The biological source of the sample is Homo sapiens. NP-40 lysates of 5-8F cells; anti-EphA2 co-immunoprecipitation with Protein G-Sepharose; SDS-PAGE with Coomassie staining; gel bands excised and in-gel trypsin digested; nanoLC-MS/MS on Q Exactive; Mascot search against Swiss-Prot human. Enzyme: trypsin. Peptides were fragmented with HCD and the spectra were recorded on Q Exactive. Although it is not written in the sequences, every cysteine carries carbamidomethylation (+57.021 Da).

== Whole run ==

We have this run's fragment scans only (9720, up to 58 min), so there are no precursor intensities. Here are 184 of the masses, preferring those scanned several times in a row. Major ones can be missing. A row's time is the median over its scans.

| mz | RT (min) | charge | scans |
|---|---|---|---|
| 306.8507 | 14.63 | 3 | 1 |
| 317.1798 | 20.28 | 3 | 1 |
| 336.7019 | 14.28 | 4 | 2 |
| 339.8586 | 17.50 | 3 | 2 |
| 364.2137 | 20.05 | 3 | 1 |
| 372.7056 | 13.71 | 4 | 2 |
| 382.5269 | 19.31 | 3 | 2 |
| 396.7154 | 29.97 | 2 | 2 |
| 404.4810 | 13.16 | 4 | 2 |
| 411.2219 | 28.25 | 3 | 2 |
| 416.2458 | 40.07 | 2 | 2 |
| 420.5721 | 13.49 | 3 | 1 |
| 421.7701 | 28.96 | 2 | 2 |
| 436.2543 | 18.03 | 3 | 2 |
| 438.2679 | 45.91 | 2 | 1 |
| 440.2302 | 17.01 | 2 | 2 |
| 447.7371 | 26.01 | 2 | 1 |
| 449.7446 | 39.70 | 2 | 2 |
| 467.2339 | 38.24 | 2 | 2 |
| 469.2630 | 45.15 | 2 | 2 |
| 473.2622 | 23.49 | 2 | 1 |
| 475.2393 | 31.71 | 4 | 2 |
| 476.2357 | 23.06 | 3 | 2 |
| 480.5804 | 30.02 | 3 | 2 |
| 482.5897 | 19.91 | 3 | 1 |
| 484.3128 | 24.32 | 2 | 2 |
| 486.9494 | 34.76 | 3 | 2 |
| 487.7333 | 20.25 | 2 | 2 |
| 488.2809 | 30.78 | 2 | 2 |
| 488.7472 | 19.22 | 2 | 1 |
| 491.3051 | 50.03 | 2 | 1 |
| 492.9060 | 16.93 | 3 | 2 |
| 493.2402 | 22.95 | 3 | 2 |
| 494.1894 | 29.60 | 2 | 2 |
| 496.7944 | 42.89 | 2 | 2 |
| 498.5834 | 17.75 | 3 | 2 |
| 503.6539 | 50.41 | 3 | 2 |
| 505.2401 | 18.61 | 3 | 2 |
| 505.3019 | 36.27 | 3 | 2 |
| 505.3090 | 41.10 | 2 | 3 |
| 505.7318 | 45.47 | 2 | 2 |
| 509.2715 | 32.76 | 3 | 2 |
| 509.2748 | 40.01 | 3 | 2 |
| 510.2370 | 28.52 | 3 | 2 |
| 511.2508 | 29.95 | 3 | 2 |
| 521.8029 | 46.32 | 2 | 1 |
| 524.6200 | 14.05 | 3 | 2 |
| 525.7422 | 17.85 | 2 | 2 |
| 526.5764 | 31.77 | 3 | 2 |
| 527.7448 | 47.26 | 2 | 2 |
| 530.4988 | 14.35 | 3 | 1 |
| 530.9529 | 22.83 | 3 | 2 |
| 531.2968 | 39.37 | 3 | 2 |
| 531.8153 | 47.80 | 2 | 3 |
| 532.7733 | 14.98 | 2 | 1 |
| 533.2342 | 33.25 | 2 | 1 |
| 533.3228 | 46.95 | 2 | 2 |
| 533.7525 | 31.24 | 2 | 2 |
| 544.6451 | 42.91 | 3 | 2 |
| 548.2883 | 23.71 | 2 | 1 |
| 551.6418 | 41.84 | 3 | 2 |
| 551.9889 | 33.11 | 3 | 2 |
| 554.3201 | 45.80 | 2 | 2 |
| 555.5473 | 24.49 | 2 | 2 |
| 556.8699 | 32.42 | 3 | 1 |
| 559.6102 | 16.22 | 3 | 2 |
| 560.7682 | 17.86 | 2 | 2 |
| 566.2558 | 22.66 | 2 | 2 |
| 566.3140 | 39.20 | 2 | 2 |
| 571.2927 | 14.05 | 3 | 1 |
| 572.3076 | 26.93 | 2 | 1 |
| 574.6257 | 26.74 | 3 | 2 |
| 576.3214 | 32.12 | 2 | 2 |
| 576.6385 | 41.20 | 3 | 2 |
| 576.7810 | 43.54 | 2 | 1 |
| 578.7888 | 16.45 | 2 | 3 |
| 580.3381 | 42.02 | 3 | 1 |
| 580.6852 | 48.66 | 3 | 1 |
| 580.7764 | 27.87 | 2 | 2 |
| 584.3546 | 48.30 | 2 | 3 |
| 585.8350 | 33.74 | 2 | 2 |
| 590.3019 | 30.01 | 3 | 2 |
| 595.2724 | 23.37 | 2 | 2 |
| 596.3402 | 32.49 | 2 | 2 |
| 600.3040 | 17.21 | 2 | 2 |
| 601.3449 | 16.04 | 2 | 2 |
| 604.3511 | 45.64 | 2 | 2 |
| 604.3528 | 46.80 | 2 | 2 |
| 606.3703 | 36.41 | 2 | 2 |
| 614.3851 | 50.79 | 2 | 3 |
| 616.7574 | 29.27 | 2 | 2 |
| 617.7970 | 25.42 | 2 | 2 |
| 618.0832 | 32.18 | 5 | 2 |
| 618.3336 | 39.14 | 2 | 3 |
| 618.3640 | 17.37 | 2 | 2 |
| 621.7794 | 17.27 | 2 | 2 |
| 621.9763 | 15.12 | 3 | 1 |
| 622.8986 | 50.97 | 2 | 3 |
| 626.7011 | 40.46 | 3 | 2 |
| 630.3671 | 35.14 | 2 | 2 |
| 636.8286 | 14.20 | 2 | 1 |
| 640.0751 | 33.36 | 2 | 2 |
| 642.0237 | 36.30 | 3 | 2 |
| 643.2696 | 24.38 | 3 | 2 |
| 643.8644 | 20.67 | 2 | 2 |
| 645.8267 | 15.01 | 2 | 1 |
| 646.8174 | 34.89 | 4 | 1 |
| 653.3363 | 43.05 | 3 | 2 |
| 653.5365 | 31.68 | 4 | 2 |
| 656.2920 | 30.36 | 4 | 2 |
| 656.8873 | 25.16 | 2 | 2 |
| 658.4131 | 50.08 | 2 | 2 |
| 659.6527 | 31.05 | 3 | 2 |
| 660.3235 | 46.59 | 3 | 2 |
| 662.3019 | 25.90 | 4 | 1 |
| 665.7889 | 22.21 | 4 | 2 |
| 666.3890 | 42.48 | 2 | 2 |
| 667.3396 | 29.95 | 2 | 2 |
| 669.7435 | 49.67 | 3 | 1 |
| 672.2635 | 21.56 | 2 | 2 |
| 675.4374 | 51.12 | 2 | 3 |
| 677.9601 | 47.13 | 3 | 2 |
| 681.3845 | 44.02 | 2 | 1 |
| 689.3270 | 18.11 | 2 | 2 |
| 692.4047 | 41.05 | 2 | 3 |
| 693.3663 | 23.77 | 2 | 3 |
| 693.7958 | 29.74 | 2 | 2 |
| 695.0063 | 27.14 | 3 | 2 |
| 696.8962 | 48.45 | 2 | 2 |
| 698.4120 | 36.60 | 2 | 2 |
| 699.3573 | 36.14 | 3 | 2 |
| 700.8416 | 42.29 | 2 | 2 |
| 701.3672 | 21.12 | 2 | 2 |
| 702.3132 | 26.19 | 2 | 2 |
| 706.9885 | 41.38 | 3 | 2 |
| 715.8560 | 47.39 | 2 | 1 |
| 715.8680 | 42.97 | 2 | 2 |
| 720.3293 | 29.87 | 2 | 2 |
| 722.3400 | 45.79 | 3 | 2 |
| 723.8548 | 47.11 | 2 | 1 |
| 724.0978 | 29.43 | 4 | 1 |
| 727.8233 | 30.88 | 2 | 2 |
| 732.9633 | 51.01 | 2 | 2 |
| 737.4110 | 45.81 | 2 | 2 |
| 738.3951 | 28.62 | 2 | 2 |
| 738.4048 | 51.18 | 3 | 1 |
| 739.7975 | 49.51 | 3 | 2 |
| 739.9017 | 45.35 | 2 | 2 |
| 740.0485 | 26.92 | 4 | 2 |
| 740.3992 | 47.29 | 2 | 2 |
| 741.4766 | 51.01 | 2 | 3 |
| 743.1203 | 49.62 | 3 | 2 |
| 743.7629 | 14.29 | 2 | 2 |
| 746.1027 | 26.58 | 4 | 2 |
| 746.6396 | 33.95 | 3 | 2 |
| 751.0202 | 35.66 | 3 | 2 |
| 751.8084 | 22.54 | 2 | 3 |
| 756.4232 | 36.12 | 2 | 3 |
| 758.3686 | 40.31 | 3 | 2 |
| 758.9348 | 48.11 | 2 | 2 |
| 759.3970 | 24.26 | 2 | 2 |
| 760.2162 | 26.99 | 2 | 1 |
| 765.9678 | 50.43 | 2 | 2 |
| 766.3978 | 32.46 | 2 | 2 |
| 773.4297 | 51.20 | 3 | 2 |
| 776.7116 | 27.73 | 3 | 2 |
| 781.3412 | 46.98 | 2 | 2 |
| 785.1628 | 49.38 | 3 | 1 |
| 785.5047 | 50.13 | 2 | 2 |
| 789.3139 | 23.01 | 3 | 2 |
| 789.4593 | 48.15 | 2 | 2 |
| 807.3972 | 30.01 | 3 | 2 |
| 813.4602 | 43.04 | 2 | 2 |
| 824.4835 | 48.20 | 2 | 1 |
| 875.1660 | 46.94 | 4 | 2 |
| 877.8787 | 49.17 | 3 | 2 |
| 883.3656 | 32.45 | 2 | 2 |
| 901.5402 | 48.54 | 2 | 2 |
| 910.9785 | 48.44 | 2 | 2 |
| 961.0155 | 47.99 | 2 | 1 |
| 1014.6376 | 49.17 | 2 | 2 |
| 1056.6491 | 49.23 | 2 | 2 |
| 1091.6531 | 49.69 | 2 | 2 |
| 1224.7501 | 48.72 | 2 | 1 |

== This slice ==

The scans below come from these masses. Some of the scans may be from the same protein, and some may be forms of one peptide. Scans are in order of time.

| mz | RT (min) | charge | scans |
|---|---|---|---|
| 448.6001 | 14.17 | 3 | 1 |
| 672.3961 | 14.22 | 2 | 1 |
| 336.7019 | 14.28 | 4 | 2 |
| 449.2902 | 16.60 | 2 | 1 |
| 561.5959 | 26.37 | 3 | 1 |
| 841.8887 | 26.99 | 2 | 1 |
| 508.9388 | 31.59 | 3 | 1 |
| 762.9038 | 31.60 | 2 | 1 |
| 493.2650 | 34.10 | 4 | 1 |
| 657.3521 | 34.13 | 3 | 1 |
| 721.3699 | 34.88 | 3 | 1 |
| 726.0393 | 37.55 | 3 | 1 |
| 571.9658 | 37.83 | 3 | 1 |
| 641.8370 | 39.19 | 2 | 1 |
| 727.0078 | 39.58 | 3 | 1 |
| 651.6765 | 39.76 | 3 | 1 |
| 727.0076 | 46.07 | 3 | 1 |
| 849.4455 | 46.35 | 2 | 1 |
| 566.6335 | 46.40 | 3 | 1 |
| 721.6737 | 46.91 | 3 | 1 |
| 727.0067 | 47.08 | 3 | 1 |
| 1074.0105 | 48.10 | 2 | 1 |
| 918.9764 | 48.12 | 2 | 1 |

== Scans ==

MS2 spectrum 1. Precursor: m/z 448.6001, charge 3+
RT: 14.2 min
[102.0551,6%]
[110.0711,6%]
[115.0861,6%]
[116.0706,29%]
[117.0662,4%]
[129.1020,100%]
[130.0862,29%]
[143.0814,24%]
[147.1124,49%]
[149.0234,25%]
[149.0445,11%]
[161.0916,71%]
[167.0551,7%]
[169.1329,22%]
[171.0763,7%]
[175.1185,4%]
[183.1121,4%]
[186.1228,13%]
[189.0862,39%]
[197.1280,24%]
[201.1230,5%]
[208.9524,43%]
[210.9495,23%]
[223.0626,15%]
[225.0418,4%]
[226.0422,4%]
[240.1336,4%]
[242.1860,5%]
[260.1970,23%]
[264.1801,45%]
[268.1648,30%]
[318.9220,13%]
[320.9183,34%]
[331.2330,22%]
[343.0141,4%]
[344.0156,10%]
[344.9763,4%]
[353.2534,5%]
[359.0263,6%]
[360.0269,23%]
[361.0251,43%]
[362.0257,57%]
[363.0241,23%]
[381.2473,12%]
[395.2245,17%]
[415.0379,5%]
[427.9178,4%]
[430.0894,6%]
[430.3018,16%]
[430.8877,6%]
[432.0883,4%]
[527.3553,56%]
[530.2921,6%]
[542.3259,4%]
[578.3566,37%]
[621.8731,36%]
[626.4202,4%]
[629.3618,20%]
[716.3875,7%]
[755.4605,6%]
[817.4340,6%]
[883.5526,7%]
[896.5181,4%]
Peak annotations: 147.11 y1 +K, 260.20 y2 +I, 331.23 y3 +A, 430.30 y4 +V, 527.36 y5 +P, 264.18 y5(2+), 626.42 y6 +V, 755.46 y7 +E, 883.55 y8 +K, 578.36 y11(2+) +SGK, 621.87 y12(2+) +S, 189.09 b2 +TS, 817.43 b8, 129.10 y1-H2O, 130.09 y1-NH3, 242.19 y2-H2O, 171.08 b2-H2O, 161.09 a2, 268.16 int. PVA, 381.25 int. PVAI, 102.06 imm E
Candidates:
* TSSGKKEVPVAIK - 0.99
Source protein: Ephrin type-A receptor 2 (EPHA2, P29317)

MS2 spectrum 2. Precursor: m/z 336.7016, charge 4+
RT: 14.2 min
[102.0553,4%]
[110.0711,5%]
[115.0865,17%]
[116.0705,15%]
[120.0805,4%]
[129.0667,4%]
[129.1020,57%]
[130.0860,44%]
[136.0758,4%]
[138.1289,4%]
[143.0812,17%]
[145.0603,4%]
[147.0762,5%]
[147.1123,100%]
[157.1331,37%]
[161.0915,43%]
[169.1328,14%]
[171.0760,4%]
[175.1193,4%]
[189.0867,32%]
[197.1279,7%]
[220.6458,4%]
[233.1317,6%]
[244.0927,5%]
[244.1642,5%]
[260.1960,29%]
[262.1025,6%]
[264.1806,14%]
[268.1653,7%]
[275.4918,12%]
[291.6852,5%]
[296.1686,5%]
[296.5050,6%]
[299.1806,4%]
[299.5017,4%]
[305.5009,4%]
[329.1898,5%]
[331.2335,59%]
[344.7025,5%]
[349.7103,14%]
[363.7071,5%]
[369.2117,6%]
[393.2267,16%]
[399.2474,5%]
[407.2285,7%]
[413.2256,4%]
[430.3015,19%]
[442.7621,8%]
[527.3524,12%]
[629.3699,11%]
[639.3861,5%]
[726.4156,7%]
The same neutral mass as scan 1, in a different charge state and at about the same time. Recurring here: scan 1's b2, y1, y2, y3, y4, y5 and y5(2+).
Peak annotations: 147.11 y1 +K, 260.20 y2 +I, 331.23 y3 +A, 430.30 y4 +V, 527.35 y5 +P, 264.18 y5(2+), 189.09 b2 +TS, 305.50 b9(3+), 129.10 y1-H2O, 130.09 y1-NH3, 171.08 b2-H2O, 161.09 a2, 145.06 int. SG, 169.13 int. VP-CO, 197.13 int. VP, 268.17 int. PVA, 102.06 imm E
Candidates:
* TSSGKKEVPVAIK - 0.99
Source protein: Ephrin type-A receptor 2 (EPHA2, P29317)

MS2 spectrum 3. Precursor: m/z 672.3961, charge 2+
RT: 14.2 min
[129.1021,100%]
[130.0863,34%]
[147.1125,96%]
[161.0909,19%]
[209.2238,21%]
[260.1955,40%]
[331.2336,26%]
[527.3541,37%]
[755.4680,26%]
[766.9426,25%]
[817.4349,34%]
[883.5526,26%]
The same neutral mass as scan 2, at another charge and at about the same time. Recurring here: that scan's y1, y2, y3 and y5.
Peak annotations: 147.11 y1 +K, 260.20 y2 +I, 331.23 y3 +A, 527.35 y5 +PV, 755.47 y7 +EV, 883.55 y8 +K, 817.43 b8, 129.10 y1-H2O, 130.09 y1-NH3, 161.09 a2
Candidates:
* TSSGKKEVPVAIK - 0.99
Source protein: Ephrin type-A receptor 2 (EPHA2, P29317)

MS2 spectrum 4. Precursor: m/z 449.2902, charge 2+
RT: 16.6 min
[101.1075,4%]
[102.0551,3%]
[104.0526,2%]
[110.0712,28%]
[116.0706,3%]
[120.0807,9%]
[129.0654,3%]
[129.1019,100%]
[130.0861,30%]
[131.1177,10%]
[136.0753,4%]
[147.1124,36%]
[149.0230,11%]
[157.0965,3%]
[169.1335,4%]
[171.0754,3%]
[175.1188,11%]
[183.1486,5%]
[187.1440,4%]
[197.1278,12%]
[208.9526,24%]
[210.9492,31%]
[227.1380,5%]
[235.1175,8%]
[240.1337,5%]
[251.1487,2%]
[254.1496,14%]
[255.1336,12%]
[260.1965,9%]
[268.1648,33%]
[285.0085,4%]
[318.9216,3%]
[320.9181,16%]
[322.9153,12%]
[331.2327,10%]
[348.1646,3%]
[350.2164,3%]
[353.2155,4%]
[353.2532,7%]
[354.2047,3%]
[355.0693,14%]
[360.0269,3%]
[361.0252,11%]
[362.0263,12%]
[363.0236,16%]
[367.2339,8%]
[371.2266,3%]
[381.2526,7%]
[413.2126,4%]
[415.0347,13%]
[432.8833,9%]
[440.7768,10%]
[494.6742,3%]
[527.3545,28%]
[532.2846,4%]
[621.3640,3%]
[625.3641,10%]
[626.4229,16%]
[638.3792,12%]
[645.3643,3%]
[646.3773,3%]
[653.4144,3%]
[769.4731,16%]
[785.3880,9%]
Compared with scan 2, this peptide measures about 446.21 Da lighter. Shared peaks include that scan's y1, y2, y3 and y5.
Peak annotations: 147.11 y1 +K, 260.20 y2 +I, 331.23 y3 +A, 527.35 y5 +PV, 626.42 y6 +V, 769.47 y7 +E[Methyl], 371.23 b3 +KE[Methyl]V, 638.38 b6 +PVA, 129.10 y1-H2O, 130.09 y1-NH3, 254.15 b2-H2O, 255.13 b2-NH3, 353.22 b3-H2O, 354.20 b3-NH3, 621.36 b6-NH3, 367.23 b7-H2O(2+), 101.11 a1, 440.78 parent-NH3(2+), 268.16 int. PVA
Candidates:
* KE[Methyl]VPVAIK - 0.90
Source protein: Ephrin type-A receptor 2 (EPHA2, P29317)

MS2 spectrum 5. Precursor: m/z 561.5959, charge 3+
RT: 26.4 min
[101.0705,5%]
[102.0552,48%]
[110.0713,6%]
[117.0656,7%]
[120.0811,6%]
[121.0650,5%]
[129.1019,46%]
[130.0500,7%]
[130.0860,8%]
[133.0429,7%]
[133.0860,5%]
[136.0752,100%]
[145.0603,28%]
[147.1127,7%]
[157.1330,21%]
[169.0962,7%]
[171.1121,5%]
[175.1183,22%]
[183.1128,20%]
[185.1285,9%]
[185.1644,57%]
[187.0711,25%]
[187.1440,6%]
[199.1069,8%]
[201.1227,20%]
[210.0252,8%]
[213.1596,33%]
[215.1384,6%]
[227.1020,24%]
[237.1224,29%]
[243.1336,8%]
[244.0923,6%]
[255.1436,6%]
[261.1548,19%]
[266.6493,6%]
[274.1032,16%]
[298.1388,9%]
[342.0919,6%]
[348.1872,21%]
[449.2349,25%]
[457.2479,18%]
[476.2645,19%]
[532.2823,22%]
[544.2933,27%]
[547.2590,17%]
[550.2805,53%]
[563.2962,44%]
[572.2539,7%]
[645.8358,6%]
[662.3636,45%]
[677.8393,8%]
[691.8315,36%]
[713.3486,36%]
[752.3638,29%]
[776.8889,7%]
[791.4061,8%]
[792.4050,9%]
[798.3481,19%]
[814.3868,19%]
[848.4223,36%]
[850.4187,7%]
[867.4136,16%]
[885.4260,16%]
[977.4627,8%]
Peak annotations: 147.11 y1 +K, 261.15 y3 +GG, 348.19 y4 +S, 449.23 y5 +T, 550.28 y6 +T, 713.35 y7 +Y, 814.39 y8 +T, 885.43 y9 +A, 213.16 b2 +VL, 572.25 b5 +EDD, 798.35 b7 +PE, 129.10 y1-H2O, 130.09 y1-NH3, 867.41 y9-H2O, 547.26 y11-H2O(2+), 185.16 a2, 298.14 int. PEA, 102.06 imm E, 136.08 imm Y
Candidates:
* VLEDDPEATYTTSGGK - 0.99
Source protein: Ephrin type-A receptor 2 (EPHA2, P29317)

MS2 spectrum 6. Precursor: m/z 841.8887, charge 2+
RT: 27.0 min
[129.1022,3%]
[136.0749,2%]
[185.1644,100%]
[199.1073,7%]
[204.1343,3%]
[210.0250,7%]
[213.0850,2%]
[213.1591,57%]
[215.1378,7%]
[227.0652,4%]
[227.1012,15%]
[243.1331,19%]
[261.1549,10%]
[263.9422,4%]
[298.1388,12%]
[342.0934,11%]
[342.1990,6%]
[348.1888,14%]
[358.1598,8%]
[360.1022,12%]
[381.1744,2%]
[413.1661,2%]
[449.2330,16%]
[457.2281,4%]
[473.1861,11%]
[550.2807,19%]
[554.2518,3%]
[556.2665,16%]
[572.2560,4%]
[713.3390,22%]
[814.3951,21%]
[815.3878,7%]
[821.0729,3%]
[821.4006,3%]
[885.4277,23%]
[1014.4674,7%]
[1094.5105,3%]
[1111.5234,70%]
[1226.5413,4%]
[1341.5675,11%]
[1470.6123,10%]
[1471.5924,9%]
The same neutral mass as scan 5, at another charge. Shared peaks include that scan's b5, y3, y4, y5, y6, y7, y8 and y9.
Peak annotations: 204.13 y2 +GK, 261.15 y3 +G, 348.19 y4 +S, 449.23 y5 +T, 550.28 y6 +T, 713.34 y7 +Y, 814.40 y8 +T, 885.43 y9 +A, 1014.47 y10 +E, 1111.52 y11 +P, 556.27 y11(2+), 1226.54 y12 +D, 1341.57 y13 +D, 1470.61 y14 +E, 213.16 b2 +VL, 342.20 b3 +E, 457.23 b4 +D, 572.26 b5 +D, 129.10 y1-H2O, 1094.51 y11-NH3, 554.25 b5-H2O, 185.16 a2, 199.11 int. PE-CO, 213.09 int. DP, 215.14 int. LE-CO, 227.10 int. PE, 243.13 int. LE, 298.14 int. PEA, 342.09 int. EDD-H2O, 358.16 int. LED, 360.10 int. EDD, 413.17 int. DPEA, 473.19 int. LEDD, 136.07 imm Y
Candidates:
* VLEDDPEATYTTSGGK - 0.99
Source protein: Ephrin type-A receptor 2 (EPHA2, P29317)

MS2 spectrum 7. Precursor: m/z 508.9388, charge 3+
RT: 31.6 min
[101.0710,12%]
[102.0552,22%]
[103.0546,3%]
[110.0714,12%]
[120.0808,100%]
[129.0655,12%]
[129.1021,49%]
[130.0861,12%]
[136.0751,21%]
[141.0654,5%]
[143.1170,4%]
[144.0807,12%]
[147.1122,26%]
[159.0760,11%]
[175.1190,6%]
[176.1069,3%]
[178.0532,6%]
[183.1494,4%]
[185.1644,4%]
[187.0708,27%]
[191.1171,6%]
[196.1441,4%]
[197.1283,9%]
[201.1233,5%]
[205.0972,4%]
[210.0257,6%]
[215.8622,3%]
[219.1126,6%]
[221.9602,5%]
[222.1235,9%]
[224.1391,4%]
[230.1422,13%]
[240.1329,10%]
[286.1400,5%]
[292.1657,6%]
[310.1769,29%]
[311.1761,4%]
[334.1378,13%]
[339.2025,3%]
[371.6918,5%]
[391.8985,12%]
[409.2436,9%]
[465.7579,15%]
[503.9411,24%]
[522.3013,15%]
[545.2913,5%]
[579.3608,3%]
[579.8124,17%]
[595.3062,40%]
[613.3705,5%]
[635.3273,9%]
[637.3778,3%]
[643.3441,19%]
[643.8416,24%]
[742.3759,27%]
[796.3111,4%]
Peak annotations: 147.11 y1 +K, 310.18 y2 +Y, 409.24 y3 +V, 595.31 y5 +GE, 742.38 y6 +F, 371.69 y6(2+), 465.76 b9(2+), 129.10 y1-H2O, 130.09 y1-NH3, 292.17 y2-H2O, 240.13 b2-NH3, 120.08 b2-H2O(2+), 339.20 b3-NH3, 579.36 b6-H2O, 101.07 a1, 129.07 int. GA, 159.08 int. GE-CO, 187.07 int. GE, 205.10 int. FG, 286.14 int. GEV, 334.14 int. GEF, 102.06 imm E, 136.08 imm Y
Candidates:
* QKVIGAGEFGEVYK - 0.90
Source protein: Ephrin type-A receptor 2 (EPHA2, P29317)

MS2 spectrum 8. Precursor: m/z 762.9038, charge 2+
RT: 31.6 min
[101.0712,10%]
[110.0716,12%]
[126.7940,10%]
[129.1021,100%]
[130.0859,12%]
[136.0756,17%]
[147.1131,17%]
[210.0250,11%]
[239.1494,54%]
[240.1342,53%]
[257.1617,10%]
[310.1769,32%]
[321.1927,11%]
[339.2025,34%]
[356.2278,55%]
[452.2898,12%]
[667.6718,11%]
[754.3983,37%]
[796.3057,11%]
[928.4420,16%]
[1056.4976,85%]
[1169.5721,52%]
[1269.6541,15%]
Peak annotations: 147.11 y1 +K, 310.18 y2 +Y, 928.44 y8, 1056.50 y10 +GA, 1169.57 y11 +I, 257.16 b2 +QK, 356.23 b3 +V, 129.10 y1-H2O, 130.09 y1-NH3, 239.15 b2-H2O, 240.13 b2-NH3, 339.20 b3-NH3, 452.29 b4-NH3, 101.07 a1, 754.40 parent-NH3(2+), 136.08 imm Y
Candidates:
* QKVIGAGEFGEVYK - 0.90
Source protein: Ephrin type-A receptor 2 (EPHA2, P29317)

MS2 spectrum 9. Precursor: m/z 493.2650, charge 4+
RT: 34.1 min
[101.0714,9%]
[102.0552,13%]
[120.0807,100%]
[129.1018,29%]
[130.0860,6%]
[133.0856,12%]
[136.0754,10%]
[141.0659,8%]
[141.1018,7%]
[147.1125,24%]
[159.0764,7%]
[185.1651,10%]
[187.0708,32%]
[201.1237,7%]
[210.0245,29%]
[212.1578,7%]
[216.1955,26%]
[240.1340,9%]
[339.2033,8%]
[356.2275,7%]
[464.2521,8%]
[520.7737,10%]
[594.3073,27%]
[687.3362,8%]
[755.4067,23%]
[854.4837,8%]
Compared with scan 7, this peptide measures about 445.24 Da heavier. Shared peaks include scan 7's y1. Shifted by that mass, divided by the ion's charge: that scan's y2 to 755.41 (y6 here), y3 to 854.48 (y7 here), y6(2+) to 594.31 (y10(2+) here).
Peak annotations: 147.11 y1 +K, 464.25 y4 +GM[Oxidation]L, 755.41 y6 +YK, 854.48 y7 +V, 520.77 y9(2+) +GE, 594.31 y10(2+) +F, 687.34 y12(2+) +GE, 356.23 b3 +QKV, 129.10 y1-H2O, 130.09 y1-NH3, 240.13 b2-NH3, 120.08 b2-H2O(2+), 339.20 b3-NH3, 101.07 a1, 159.08 int. GE-CO, 187.07 int. GE, 102.06 imm E, 136.08 imm Y
Candidates:
* QKVIGAGEFGEVYKGM[Oxidation]LK - 0.90
Source protein: Ephrin type-A receptor 2 (EPHA2, P29317)

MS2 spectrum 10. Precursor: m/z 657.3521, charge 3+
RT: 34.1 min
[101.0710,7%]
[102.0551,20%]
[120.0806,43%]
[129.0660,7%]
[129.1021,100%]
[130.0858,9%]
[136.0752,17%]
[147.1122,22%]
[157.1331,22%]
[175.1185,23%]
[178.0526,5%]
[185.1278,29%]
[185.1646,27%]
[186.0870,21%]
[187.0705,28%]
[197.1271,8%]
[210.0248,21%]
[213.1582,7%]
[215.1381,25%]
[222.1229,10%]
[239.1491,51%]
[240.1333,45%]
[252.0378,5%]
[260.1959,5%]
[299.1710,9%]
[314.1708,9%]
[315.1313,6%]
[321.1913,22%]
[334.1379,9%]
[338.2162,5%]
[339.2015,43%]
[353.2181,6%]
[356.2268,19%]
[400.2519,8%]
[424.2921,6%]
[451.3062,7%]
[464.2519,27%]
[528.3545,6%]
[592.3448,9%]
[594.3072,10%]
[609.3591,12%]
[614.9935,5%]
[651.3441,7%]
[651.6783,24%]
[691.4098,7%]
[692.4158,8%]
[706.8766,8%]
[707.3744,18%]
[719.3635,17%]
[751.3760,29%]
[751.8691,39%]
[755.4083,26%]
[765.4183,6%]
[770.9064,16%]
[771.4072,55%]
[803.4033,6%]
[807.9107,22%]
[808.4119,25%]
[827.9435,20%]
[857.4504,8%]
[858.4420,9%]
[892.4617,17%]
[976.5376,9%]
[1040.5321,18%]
Same neutral mass as scan 9, in a different charge state and at about the same time. Shared peaks include that scan's b3, y1, y4, y6 and y10(2+).
Peak annotations: 147.11 y1 +K, 260.20 y2 +L, 464.25 y4 +GM[Oxidation], 592.34 y5 +K, 755.41 y6 +Y, 1040.53 y9 +GEV, 594.31 y10(2+) +F, 807.91 y15(2+), 857.45 y16(2+) +V, 356.23 b3 +QKV, 129.10 y1-H2O, 130.09 y1-NH3, 400.25 y4-CH4SO, 691.41 y6-CH4SO, 976.54 y9-CH4SO, 239.15 b2-H2O, 240.13 b2-NH3, 120.08 b2-H2O(2+), 338.22 b3-H2O, 339.20 b3-NH3, 765.42 b8-H2O, 101.07 a1, 651.34 parent-H2O(3+), 651.68 parent-NH3(3+), 186.09 int. GAG, 299.17 int. IGAG, 315.13 int. GAGE, 334.14 int. GEF, 102.06 imm E, 136.08 imm Y, 808.41 y15(2+)+i
Candidates:
* QKVIGAGEFGEVYKGM[Oxidation]LK - 0.99
Source protein: Ephrin type-A receptor 2 (EPHA2, P29317)

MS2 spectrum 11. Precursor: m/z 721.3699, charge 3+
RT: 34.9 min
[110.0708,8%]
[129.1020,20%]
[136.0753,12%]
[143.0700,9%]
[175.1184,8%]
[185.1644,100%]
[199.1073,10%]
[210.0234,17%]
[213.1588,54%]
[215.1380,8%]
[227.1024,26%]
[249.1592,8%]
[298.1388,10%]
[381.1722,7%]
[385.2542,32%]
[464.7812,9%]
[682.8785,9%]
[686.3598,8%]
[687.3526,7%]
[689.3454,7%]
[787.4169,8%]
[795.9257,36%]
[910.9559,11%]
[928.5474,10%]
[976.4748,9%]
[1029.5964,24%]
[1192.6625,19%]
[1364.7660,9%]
Compared with scan 5, this peptide measures about 479.32 Da heavier. Recurring here: that scan's b2. Shifted by that mass: that scan's y5 to 928.55 (y9 here), y6 to 1029.60 (y10 here), y7 to 1192.66 (y11 here).
Peak annotations: 175.12 y1 +R, 385.25 y3 +PI, 928.55 y9, 464.78 y9(2+), 1029.60 y10 +T, 1192.66 y11 +Y, 682.88 y13(2+) +AT, 795.93 y15(2+) +PE, 910.96 y17(2+) +DD, 213.16 b2 +VL, 787.42 y15-NH3(2+), 185.16 a2, 199.11 int. PE-CO, 227.10 int. PE, 298.14 int. PEA, 136.08 imm Y
Candidates:
* VLEDDPEATYTTSGGKIPIR - 0.90
Source protein: Ephrin type-A receptor 2 (EPHA2, P29317)

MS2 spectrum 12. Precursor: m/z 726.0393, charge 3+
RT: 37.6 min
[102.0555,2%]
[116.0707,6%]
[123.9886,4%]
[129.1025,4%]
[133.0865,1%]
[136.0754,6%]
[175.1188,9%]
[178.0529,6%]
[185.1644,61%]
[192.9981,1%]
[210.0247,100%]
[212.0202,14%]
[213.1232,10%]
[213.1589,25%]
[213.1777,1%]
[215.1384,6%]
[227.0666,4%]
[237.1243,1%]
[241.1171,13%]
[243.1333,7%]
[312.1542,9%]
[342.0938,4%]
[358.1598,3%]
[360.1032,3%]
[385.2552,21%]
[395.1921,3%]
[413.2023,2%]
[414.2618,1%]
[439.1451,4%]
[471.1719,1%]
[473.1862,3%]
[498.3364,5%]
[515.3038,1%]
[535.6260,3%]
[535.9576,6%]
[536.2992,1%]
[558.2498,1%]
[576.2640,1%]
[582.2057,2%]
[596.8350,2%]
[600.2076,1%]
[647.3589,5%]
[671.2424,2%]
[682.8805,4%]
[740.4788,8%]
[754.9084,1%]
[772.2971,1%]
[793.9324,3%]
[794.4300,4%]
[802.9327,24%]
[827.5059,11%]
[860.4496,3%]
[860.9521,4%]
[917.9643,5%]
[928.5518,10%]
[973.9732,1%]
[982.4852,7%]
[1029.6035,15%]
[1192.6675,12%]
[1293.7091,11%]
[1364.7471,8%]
Compared with scan 11, this peptide measures about 14.01 Da heavier. Shared peaks include scan 11's b2, y1, y3, y9, y10, y11 and y13(2+). Shifted by that mass, divided by the ion's charge: scan 11's y15(2+) to 802.93, y17(2+) to 917.96.
Peak annotations: 175.12 y1 +R, 385.26 y3 +PI, 498.34 y4 +I, 740.48 y7 +GGK, 827.51 y8 +S, 414.26 y8(2+), 928.55 y9 +T, 1029.60 y10 +T, 515.30 y10(2+), 1192.67 y11 +Y, 596.84 y11(2+), 1293.71 y12 +T, 647.36 y12(2+), 1364.75 y13 +A, 682.88 y13(2+), 802.93 y15(2+) +PE[Methyl], 860.45 y16(2+) +D, 917.96 y17(2+) +D, 982.49 y18(2+) +E, 213.16 b2 +VL, 793.93 y15-H2O(2+), 794.43 y15-NH3(2+), 973.97 y18-NH3(2+), 185.16 a2, 213.12 int. PE[Methyl]-CO, 215.14 int. LE-CO, 241.12 int. PE[Methyl], 243.13 int. LE, 312.15 int. PE[Methyl]A, 342.09 int. EDD-H2O, 358.16 int. LED, 360.10 int. EDD, 413.20 int. PE[Methyl]AT, 471.17 int. DDPE[Methyl], 473.19 int. LEDD, 576.26 int. PE[Methyl]ATY, 102.06 imm E, 136.08 imm Y, 860.95 y16(2+)+i
Candidates:
* VLEDDPE[Methyl]ATYTTSGGKIPIR - 0.85
Source protein: Ephrin type-A receptor 2 (EPHA2, P29317)

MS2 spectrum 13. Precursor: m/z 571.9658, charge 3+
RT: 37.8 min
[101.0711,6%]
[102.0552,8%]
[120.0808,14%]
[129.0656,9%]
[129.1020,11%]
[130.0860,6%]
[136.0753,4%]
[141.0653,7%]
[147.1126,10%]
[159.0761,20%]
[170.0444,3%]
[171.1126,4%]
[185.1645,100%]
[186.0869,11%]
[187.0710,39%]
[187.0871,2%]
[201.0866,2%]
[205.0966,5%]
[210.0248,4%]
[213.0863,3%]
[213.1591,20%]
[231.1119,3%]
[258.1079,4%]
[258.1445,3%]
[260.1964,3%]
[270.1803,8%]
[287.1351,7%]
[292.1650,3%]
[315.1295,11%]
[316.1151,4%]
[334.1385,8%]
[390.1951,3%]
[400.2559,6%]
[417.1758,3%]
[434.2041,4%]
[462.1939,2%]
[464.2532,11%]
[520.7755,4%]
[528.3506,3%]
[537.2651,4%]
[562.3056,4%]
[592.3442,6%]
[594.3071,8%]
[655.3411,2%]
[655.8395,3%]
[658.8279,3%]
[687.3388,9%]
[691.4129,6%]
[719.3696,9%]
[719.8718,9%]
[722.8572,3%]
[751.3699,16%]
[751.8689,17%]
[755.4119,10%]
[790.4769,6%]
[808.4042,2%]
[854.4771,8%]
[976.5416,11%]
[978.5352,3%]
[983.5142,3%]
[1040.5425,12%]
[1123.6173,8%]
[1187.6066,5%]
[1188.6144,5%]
Against scan 9, this peptide measures about 256.16 Da lighter. Shared peaks include scan 9's y1, y4, y6, y7, y9(2+), y10(2+) and y12(2+).
Peak annotations: 147.11 y1 +K, 260.20 y2 +L, 464.25 y4 +GM[Oxidation], 592.34 y5 +K, 755.41 y6 +Y, 854.48 y7 +V, 983.51 y8 +E, 1040.54 y9 +G, 520.78 y9(2+), 1187.61 y10 +F, 594.31 y10(2+), 658.83 y11(2+) +E, 687.34 y12(2+) +G, 722.86 y13(2+) +A, 751.37 y14(2+) +G, 213.16 b2 +VI, 270.18 b3 +G, 129.10 y1-H2O, 130.09 y1-NH3, 400.26 y4-CH4SO, 528.35 y5-CH4SO, 691.41 y6-CH4SO, 790.48 y7-CH4SO, 976.54 y9-CH4SO, 1123.62 y10-CH4SO, 562.31 y10-CH4SO(2+), 655.34 y12-CH4SO(2+), 719.37 y14-CH4SO(2+), 185.16 a2, 101.07 int. GA-CO, 129.07 int. GA, 159.08 int. GE-CO, 171.11 int. IG, 186.09 int. GAG, 187.07 int. GE, 205.10 int. FG, 258.11 int. AGE, 292.17 int. YK, 315.13 int. GAGE, 334.14 int. GEF, 102.06 imm E, 120.08 imm F, 136.08 imm Y, 655.84 y12-CH4SO(2+)+i, 719.87 y14-CH4SO(2+)+i, 751.87 y14(2+)+i, 1188.61 y10+i
Candidates:
* VIGAGEFGEVYKGM[Oxidation]LK - 0.99
Source protein: Ephrin type-A receptor 2 (EPHA2, P29317)

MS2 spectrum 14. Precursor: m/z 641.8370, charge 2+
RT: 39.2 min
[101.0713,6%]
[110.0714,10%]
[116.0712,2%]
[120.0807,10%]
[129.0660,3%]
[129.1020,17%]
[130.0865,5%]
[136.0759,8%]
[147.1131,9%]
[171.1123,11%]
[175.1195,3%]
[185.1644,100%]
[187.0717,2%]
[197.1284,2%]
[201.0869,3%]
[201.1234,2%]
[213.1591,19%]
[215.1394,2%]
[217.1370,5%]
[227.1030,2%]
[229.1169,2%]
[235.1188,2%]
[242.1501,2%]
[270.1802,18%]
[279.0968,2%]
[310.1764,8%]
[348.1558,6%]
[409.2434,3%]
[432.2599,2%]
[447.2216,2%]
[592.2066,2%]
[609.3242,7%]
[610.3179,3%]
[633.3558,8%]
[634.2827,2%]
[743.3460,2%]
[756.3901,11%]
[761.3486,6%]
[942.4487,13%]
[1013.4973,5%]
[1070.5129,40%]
Compared with scan 7, this peptide measures about 242.14 Da lighter. The peaks in common include that scan's y1, y2 and y3.
Peak annotations: 147.11 y1 +K, 310.18 y2 +Y, 409.24 y3 +V, 609.32 y5 +GE[Methyl], 756.39 y6 +F, 942.45 y8 +GE, 1013.50 y9 +A, 1070.51 y10 +G, 213.16 b2 +VI, 270.18 b3 +G, 129.10 y1-H2O, 130.09 y1-NH3, 185.16 a2, 101.07 int. GA-CO, 129.07 int. GA, 171.11 int. IG, 187.07 int. GE, 201.09 int. GE[Methyl], 242.15 int. IGA, 348.16 int. FGE[Methyl], 447.22 int. FGE[Methyl]V, 120.08 imm F, 136.08 imm Y
Candidates:
* VIGAGEFGE[Methyl]VYK - 0.90
Source protein: Ephrin type-A receptor 2 (EPHA2, P29317) (or a close relative)

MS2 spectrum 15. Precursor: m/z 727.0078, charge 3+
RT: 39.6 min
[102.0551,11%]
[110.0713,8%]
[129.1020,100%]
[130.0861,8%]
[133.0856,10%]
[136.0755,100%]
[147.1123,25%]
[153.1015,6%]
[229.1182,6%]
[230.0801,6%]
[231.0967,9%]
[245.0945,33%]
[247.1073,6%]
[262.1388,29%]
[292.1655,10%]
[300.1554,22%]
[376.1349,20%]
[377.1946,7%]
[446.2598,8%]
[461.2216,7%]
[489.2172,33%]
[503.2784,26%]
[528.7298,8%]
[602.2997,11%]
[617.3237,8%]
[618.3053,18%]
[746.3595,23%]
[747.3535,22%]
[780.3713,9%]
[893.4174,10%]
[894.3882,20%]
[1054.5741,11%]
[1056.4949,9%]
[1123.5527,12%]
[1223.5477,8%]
Peak annotations: 147.11 y1 +K, 262.14 y2 +D, 446.26 y4 +AL, 503.28 y5 +G, 617.32 y6 +N, 746.36 y7 +E, 893.42 y8 +M[Oxidation], 528.73 y9(2+) +Y, 292.17 b2 +YK, 780.37 b6, 1123.55 b9 +ITE, 129.10 y1-H2O, 130.09 y1-NH3, 300.16 y6-H2O(2+), 894.39 b15-NH3(2+), 229.12 int. LD, 231.10 int. TE, 376.13 int. PMM[Oxidation], 489.22 int. PMM[Oxidation]I, 602.30 int. PMM[Oxidation]II, 102.06 imm E, 136.08 imm Y
Candidates:
* YKPMM[Oxidation]IITEYM[Oxidation]ENGALDK - 0.50
* YKPM[Oxidation]MIITEYM[Oxidation]ENGALDK - 0.50
Localization is not certain.
Source protein: Ephrin type-A receptor 2 (EPHA2, P29317)

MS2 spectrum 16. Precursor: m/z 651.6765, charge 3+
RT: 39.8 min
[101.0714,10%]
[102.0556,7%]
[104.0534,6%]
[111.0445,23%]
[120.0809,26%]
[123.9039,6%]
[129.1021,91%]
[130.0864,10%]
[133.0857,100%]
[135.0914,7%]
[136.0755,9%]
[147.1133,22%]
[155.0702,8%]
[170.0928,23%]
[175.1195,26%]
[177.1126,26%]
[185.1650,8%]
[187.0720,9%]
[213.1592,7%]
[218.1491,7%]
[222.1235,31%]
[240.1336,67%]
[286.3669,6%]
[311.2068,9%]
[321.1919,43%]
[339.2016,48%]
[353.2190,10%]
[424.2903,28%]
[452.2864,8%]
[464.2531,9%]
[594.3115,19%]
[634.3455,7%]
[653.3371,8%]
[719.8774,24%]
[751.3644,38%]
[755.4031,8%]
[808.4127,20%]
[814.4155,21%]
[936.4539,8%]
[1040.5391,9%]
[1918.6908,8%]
Relative to scan 9, this peptide measures about 17.02 Da lighter. The peaks in common include scan 9's y1, y4, y6 and y10(2+). Shifted by that mass: scan 9's b3 to 339.20.
Peak annotations: 147.11 y1 +K, 464.25 y4 +GM[Oxidation]L, 755.40 y6 +YK, 1040.54 y9 +GEV, 594.31 y10(2+) +F, 751.36 y14(2+), 240.13 b2 +[Gln->pyro-Glu]-QK, 339.20 b3 +V, 452.29 b4 +I, 129.10 y1-H2O, 130.09 y1-NH3, 222.12 b2-H2O, 321.19 b3-H2O, 311.21 a3, 424.29 a4, 185.17 int. VI-CO, 187.07 int. GE, 213.16 int. VI, 101.07 imm Q, 102.06 imm E, 104.05 imm M, 120.08 imm F, 136.08 imm Y
Candidates:
* [Gln->pyro-Glu]-QKVIGAGEFGEVYKGM[Oxidation]LK - 0.90
Source protein: Ephrin type-A receptor 2 (EPHA2, P29317)

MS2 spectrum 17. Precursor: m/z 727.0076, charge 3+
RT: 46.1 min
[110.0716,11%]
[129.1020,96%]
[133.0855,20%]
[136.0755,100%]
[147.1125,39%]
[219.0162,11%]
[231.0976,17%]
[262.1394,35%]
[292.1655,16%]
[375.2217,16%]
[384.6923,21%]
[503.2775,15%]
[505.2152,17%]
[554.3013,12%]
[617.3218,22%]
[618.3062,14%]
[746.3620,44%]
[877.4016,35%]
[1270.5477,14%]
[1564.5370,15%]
Peak annotations: 147.11 y1 +K, 262.14 y2 +D, 375.22 y3 +L, 503.28 y5 +GA, 617.32 y6 +N, 746.36 y7 +E, 877.40 y8 +M, 1270.55 y11 +TEY, 292.17 b2 +YK, 129.10 y1-H2O, 231.10 int. TE, 505.22 int. PM[Oxidation]M[Oxidation]I, 136.08 imm Y
Candidates:
* YKPM[Oxidation]M[Oxidation]IITEYMENGALDK - 0.99
Source protein: Ephrin type-A receptor 2 (EPHA2, P29317)

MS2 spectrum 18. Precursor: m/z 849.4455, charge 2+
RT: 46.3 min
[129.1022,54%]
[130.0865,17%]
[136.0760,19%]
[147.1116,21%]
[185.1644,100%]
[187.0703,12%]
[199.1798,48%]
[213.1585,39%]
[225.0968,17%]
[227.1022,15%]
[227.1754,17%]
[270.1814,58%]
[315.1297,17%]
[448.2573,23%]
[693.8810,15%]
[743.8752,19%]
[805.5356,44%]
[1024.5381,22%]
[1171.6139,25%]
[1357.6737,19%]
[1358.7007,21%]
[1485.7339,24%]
Relative to scan 13, this peptide measures about 16.00 Da lighter. The peaks in common include scan 13's b2, b3 and y1. Shifted by that mass: that scan's y4 to 448.26, y9 to 1024.54, y10 to 1171.61.
Peak annotations: 147.11 y1 +K, 448.26 y4 +GML, 1024.54 y9, 1171.61 y10 +F, 1357.67 y12 +GE, 1485.73 y14 +GA, 213.16 b2 +VI, 270.18 b3 +G, 129.10 y1-H2O, 130.09 y1-NH3, 185.16 a2, 187.07 int. GE, 315.13 int. GAGE, 136.08 imm Y
Candidates:
* VIGAGEFGEVYKGMLK - 0.90
Source protein: Ephrin type-A receptor 2 (EPHA2, P29317)

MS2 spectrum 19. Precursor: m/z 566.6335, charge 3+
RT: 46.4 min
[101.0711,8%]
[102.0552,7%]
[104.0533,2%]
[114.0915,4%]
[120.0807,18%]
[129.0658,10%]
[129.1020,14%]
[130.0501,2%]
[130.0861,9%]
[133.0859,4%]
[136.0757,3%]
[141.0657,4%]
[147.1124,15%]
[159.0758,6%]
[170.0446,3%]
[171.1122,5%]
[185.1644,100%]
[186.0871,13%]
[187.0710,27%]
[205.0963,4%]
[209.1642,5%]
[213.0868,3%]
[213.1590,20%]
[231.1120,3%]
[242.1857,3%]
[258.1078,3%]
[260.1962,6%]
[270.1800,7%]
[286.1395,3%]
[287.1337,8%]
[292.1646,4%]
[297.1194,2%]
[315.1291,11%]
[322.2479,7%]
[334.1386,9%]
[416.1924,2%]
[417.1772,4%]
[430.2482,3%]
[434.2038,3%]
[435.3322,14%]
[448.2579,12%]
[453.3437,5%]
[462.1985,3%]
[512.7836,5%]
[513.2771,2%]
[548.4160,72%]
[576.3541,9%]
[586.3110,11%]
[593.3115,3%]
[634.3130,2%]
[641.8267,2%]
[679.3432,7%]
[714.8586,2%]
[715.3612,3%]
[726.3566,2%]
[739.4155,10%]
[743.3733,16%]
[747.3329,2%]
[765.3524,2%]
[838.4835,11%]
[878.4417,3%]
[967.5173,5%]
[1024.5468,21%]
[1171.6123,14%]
The same neutral mass as scan 18, in a different charge state and at about the same time. Recurring here: that scan's b2, b3, y1, y4, y9 and y10.
Peak annotations: 147.11 y1 +K, 260.20 y2 +L, 448.26 y4 +GM, 576.35 y5 +K, 739.42 y6 +Y, 838.48 y7 +V, 967.52 y8 +E, 1024.55 y9 +G, 1171.61 y10 +F, 586.31 y10(2+), 679.34 y12(2+) +GE, 714.86 y13(2+) +A, 743.37 y14(2+) +G, 213.16 b2 +VI, 270.18 b3 +G, 129.10 y1-H2O, 130.09 y1-NH3, 430.25 y4-H2O, 641.83 y11-H2O(2+), 185.16 a2, 242.19 a3, 101.07 int. GA-CO, 129.07 int. GA, 159.08 int. GE-CO, 171.11 int. IG, 186.09 int. GAG, 187.07 int. GE, 205.10 int. FG, 258.11 int. AGE, 286.14 int. GEV, 292.16 int. YK, 315.13 int. GAGE, 334.14 int. GEF, 102.06 imm E, 104.05 imm M, 120.08 imm F, 136.08 imm Y, 715.36 y13(2+)+i
Candidates:
* VIGAGEFGEVYKGMLK - 0.99
Source protein: Ephrin type-A receptor 2 (EPHA2, P29317)

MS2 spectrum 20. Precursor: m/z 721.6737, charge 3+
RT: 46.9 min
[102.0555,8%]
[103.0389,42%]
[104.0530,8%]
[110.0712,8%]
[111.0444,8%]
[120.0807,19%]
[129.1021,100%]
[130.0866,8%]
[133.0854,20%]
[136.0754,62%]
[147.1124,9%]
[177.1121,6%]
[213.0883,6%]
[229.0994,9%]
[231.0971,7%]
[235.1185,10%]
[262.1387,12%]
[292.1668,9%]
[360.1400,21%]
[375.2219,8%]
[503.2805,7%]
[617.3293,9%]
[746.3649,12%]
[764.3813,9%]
Relative to scan 17, the neutral mass is about 16.00 Da lighter. Recurring here: scan 17's b2, y1, y2, y3, y5, y6 and y7.
Peak annotations: 147.11 y1 +K, 262.14 y2 +D, 375.22 y3 +L, 503.28 y5 +GA, 617.33 y6 +N, 746.36 y7 +E, 292.17 b2 +YK, 764.38 b6, 129.10 y1-H2O, 130.09 y1-NH3, 360.14 int. PMM, 102.06 imm E, 104.05 imm M, 136.08 imm Y
Candidates:
* YKPMMIITEYM[Oxidation]ENGALDK - 0.80
* YKPMM[Oxidation]IITEYMENGALDK - 0.05
Localization is not certain.
Source protein: Ephrin type-A receptor 2 (EPHA2, P29317)

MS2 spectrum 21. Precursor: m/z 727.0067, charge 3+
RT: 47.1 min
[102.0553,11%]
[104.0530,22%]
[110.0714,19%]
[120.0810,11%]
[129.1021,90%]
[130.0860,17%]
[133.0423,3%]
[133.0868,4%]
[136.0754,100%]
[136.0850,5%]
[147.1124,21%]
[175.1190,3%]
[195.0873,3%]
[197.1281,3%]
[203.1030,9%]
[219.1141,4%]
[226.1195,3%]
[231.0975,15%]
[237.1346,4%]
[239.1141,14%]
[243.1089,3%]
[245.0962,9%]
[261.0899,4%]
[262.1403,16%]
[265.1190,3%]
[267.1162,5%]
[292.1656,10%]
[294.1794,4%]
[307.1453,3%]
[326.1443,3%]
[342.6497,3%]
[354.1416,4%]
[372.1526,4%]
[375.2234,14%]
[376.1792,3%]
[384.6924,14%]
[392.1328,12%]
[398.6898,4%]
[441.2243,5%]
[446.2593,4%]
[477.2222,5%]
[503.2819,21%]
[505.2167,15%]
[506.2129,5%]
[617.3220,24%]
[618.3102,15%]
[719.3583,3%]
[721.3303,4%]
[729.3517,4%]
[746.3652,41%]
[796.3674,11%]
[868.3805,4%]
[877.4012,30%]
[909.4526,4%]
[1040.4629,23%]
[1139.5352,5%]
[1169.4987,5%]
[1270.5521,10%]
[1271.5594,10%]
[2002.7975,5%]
The same precursor as scan 17. Recurring here: scan 17's y1, y2, y3, y5, y6, y7, y8 and y11.
Peak annotations: 147.11 y1 +K, 262.14 y2 +D, 375.22 y3 +L, 446.26 y4 +A, 503.28 y5 +G, 617.32 y6 +N, 746.37 y7 +E, 877.40 y8 +M, 1040.46 y9 +Y, 1169.50 y10 +E, 1270.55 y11 +T, 292.17 b2 +YK, 796.37 b6, 398.69 b6(2+), 909.45 b7 +I, 1139.54 b9 +TE, 129.10 y1-H2O, 130.09 y1-NH3, 729.35 y7-NH3, 721.33 parent-NH3(3+), 203.10 int. TE-CO, 231.10 int. TE, 243.11 int. NGA, 245.10 int. PM[Oxidation], 261.09 int. ME, 372.15 int. ENGA, 505.22 int. PM[Oxidation]M[Oxidation]I, 102.06 imm E, 104.05 imm M, 136.08 imm Y, 1271.56 y11+i
Candidates:
* YKPM[Oxidation]M[Oxidation]IITEYMENGALDK - 0.99
Source protein: Ephrin type-A receptor 2 (EPHA2, P29317)

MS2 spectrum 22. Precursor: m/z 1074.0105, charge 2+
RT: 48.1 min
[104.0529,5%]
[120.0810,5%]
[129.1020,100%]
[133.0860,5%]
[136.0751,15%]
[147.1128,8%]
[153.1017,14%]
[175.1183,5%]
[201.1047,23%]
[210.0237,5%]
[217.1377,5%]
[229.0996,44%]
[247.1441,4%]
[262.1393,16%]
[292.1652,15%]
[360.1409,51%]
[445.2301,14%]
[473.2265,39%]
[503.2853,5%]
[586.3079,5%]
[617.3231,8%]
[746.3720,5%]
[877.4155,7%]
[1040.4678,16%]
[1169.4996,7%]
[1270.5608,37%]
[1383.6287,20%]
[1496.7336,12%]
Relative to scan 21, this peptide measures about 31.99 Da lighter. The peaks in common include scan 21's y2, y5, y6, y7, y8, y9, y10 and y11.
Peak annotations: 147.11 y1 +K, 262.14 y2 +D, 503.29 y5 +GAL, 617.32 y6 +N, 746.37 y7 +E, 877.42 y8 +M, 1040.47 y9 +Y, 1169.50 y10 +E, 1270.56 y11 +T, 1383.63 y12 +I, 1496.73 y13 +I, 292.17 b2 +YK, 129.10 y1-H2O, 360.14 int. PMM, 473.23 int. PMMI, 586.31 int. PMMII, 104.05 imm M, 136.08 imm Y
Candidates:
* YKPMMIITEYMENGALDK - 0.99
Source protein: Ephrin type-A receptor 2 (EPHA2, P29317)

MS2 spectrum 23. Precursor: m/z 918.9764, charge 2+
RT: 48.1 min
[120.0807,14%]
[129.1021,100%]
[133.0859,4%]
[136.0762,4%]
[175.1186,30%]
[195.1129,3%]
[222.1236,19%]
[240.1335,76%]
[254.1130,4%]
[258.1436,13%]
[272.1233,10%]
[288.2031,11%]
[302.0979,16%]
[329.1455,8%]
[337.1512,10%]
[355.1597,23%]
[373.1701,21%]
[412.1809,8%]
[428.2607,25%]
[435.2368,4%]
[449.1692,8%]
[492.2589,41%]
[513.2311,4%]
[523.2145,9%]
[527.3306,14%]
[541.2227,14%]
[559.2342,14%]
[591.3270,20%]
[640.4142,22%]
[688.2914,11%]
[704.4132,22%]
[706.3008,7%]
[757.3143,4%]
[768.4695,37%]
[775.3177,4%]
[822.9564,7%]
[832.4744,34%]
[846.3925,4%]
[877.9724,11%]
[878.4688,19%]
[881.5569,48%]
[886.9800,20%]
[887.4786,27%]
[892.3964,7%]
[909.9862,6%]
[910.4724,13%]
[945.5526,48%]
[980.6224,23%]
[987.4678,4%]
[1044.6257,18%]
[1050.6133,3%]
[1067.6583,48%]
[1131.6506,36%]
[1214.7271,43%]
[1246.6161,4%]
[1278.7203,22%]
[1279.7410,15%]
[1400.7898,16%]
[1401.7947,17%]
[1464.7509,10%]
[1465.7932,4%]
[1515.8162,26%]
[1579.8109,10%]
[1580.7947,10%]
Peak annotations: 175.12 y1 +R, 288.20 y2 +L, 435.24 y3 +M[Oxidation], 492.26 y4 +G, 591.33 y5 +V, 704.41 y6 +L, 832.47 y7 +Q, 945.55 y8 +L, 1044.63 y9 +V, 1131.65 y10 +S, 1278.72 y11 +F, 1579.81 y14 +DGE, 258.14 b2 +EK, 373.17 b3 +D, 559.23 b5 +GE, 706.30 b6 +F, 892.40 b8 +SV, 1246.62 b11 +LQL, 428.26 y4-CH4SO, 527.33 y5-CH4SO, 640.41 y6-CH4SO, 768.47 y7-CH4SO, 881.56 y8-CH4SO, 980.62 y9-CH4SO, 1067.66 y10-CH4SO, 1214.73 y11-CH4SO, 1400.79 y13-CH4SO, 1515.82 y14-CH4SO, 240.13 b2-H2O, 355.16 b3-H2O, 412.18 b4-H2O, 541.22 b5-H2O, 688.29 b6-H2O, 775.32 b7-H2O, 987.47 b9-H2O, 886.98 parent-CH4SO(2+), 910.47 parent-NH3(2+), 302.10 int. DGE, 120.08 imm F, 887.48 parent-CH4SO(2+)+i, 1401.79 y13-CH4SO+i
Candidates:
* EKDGEFSVLQLVGM[Oxidation]LR - 0.99
Source protein: Ephrin type-A receptor 2 (EPHA2, P29317)

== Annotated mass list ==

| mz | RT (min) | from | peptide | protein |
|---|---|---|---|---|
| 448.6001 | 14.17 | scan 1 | TSSGKKEVPVAIK | EPHA2 |
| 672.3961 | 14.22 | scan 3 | TSSGKKEVPVAIK | EPHA2 |
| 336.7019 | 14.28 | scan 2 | TSSGKKEVPVAIK | EPHA2 |
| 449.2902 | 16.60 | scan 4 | KE[Methyl]VPVAIK | EPHA2 |
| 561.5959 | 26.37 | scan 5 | VLEDDPEATYTTSGGK | EPHA2 |
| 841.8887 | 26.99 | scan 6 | VLEDDPEATYTTSGGK | EPHA2 |
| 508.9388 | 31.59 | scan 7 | QKVIGAGEFGEVYK | EPHA2 |
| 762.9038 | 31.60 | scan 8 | QKVIGAGEFGEVYK | EPHA2 |
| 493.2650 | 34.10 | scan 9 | QKVIGAGEFGEVYKGM[Oxidation]LK | EPHA2 |
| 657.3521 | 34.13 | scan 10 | QKVIGAGEFGEVYKGM[Oxidation]LK | EPHA2 |
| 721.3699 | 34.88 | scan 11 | VLEDDPEATYTTSGGKIPIR | EPHA2 |
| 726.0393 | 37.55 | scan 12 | VLEDDPE[Methyl]ATYTTSGGKIPIR | EPHA2 |
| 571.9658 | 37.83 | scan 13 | VIGAGEFGEVYKGM[Oxidation]LK | EPHA2 |
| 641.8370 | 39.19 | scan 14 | VIGAGEFGE[Methyl]VYK | EPHA2 (or a close relative) |
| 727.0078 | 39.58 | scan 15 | YKPMM[Oxidation]IITEYM[Oxidation]ENGALDK (site uncertain) | EPHA2 |
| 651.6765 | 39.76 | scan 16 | [Gln->pyro-Glu]-QKVIGAGEFGEVYKGM[Oxidation]LK | EPHA2 |
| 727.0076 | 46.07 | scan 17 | YKPM[Oxidation]M[Oxidation]IITEYMENGALDK | EPHA2 |
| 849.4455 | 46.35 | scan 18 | VIGAGEFGEVYKGMLK | EPHA2 |
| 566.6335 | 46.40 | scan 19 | VIGAGEFGEVYKGMLK | EPHA2 |
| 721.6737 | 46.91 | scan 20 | YKPMMIITEYM[Oxidation]ENGALDK (site uncertain) | EPHA2 |
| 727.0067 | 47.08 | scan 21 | YKPM[Oxidation]M[Oxidation]IITEYMENGALDK | EPHA2 |
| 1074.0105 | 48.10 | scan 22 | YKPMMIITEYMENGALDK | EPHA2 |
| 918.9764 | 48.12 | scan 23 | EKDGEFSVLQLVGM[Oxidation]LR | EPHA2 |

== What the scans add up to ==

- Scans 1, 2, 3, 4, 5, 6, 7, 8, 9, 10, 11, 12, 13, 14, 15, 16, 17, 18, 19, 20, 21, 22 and 23: 10 peptides of Ephrin type-A receptor 2 (EPHA2, P29317). These scans cover residues 616-646, 685-702, 706-721 and 763-782 of its 976 residues. 1 of the peptides could also come from a close relative.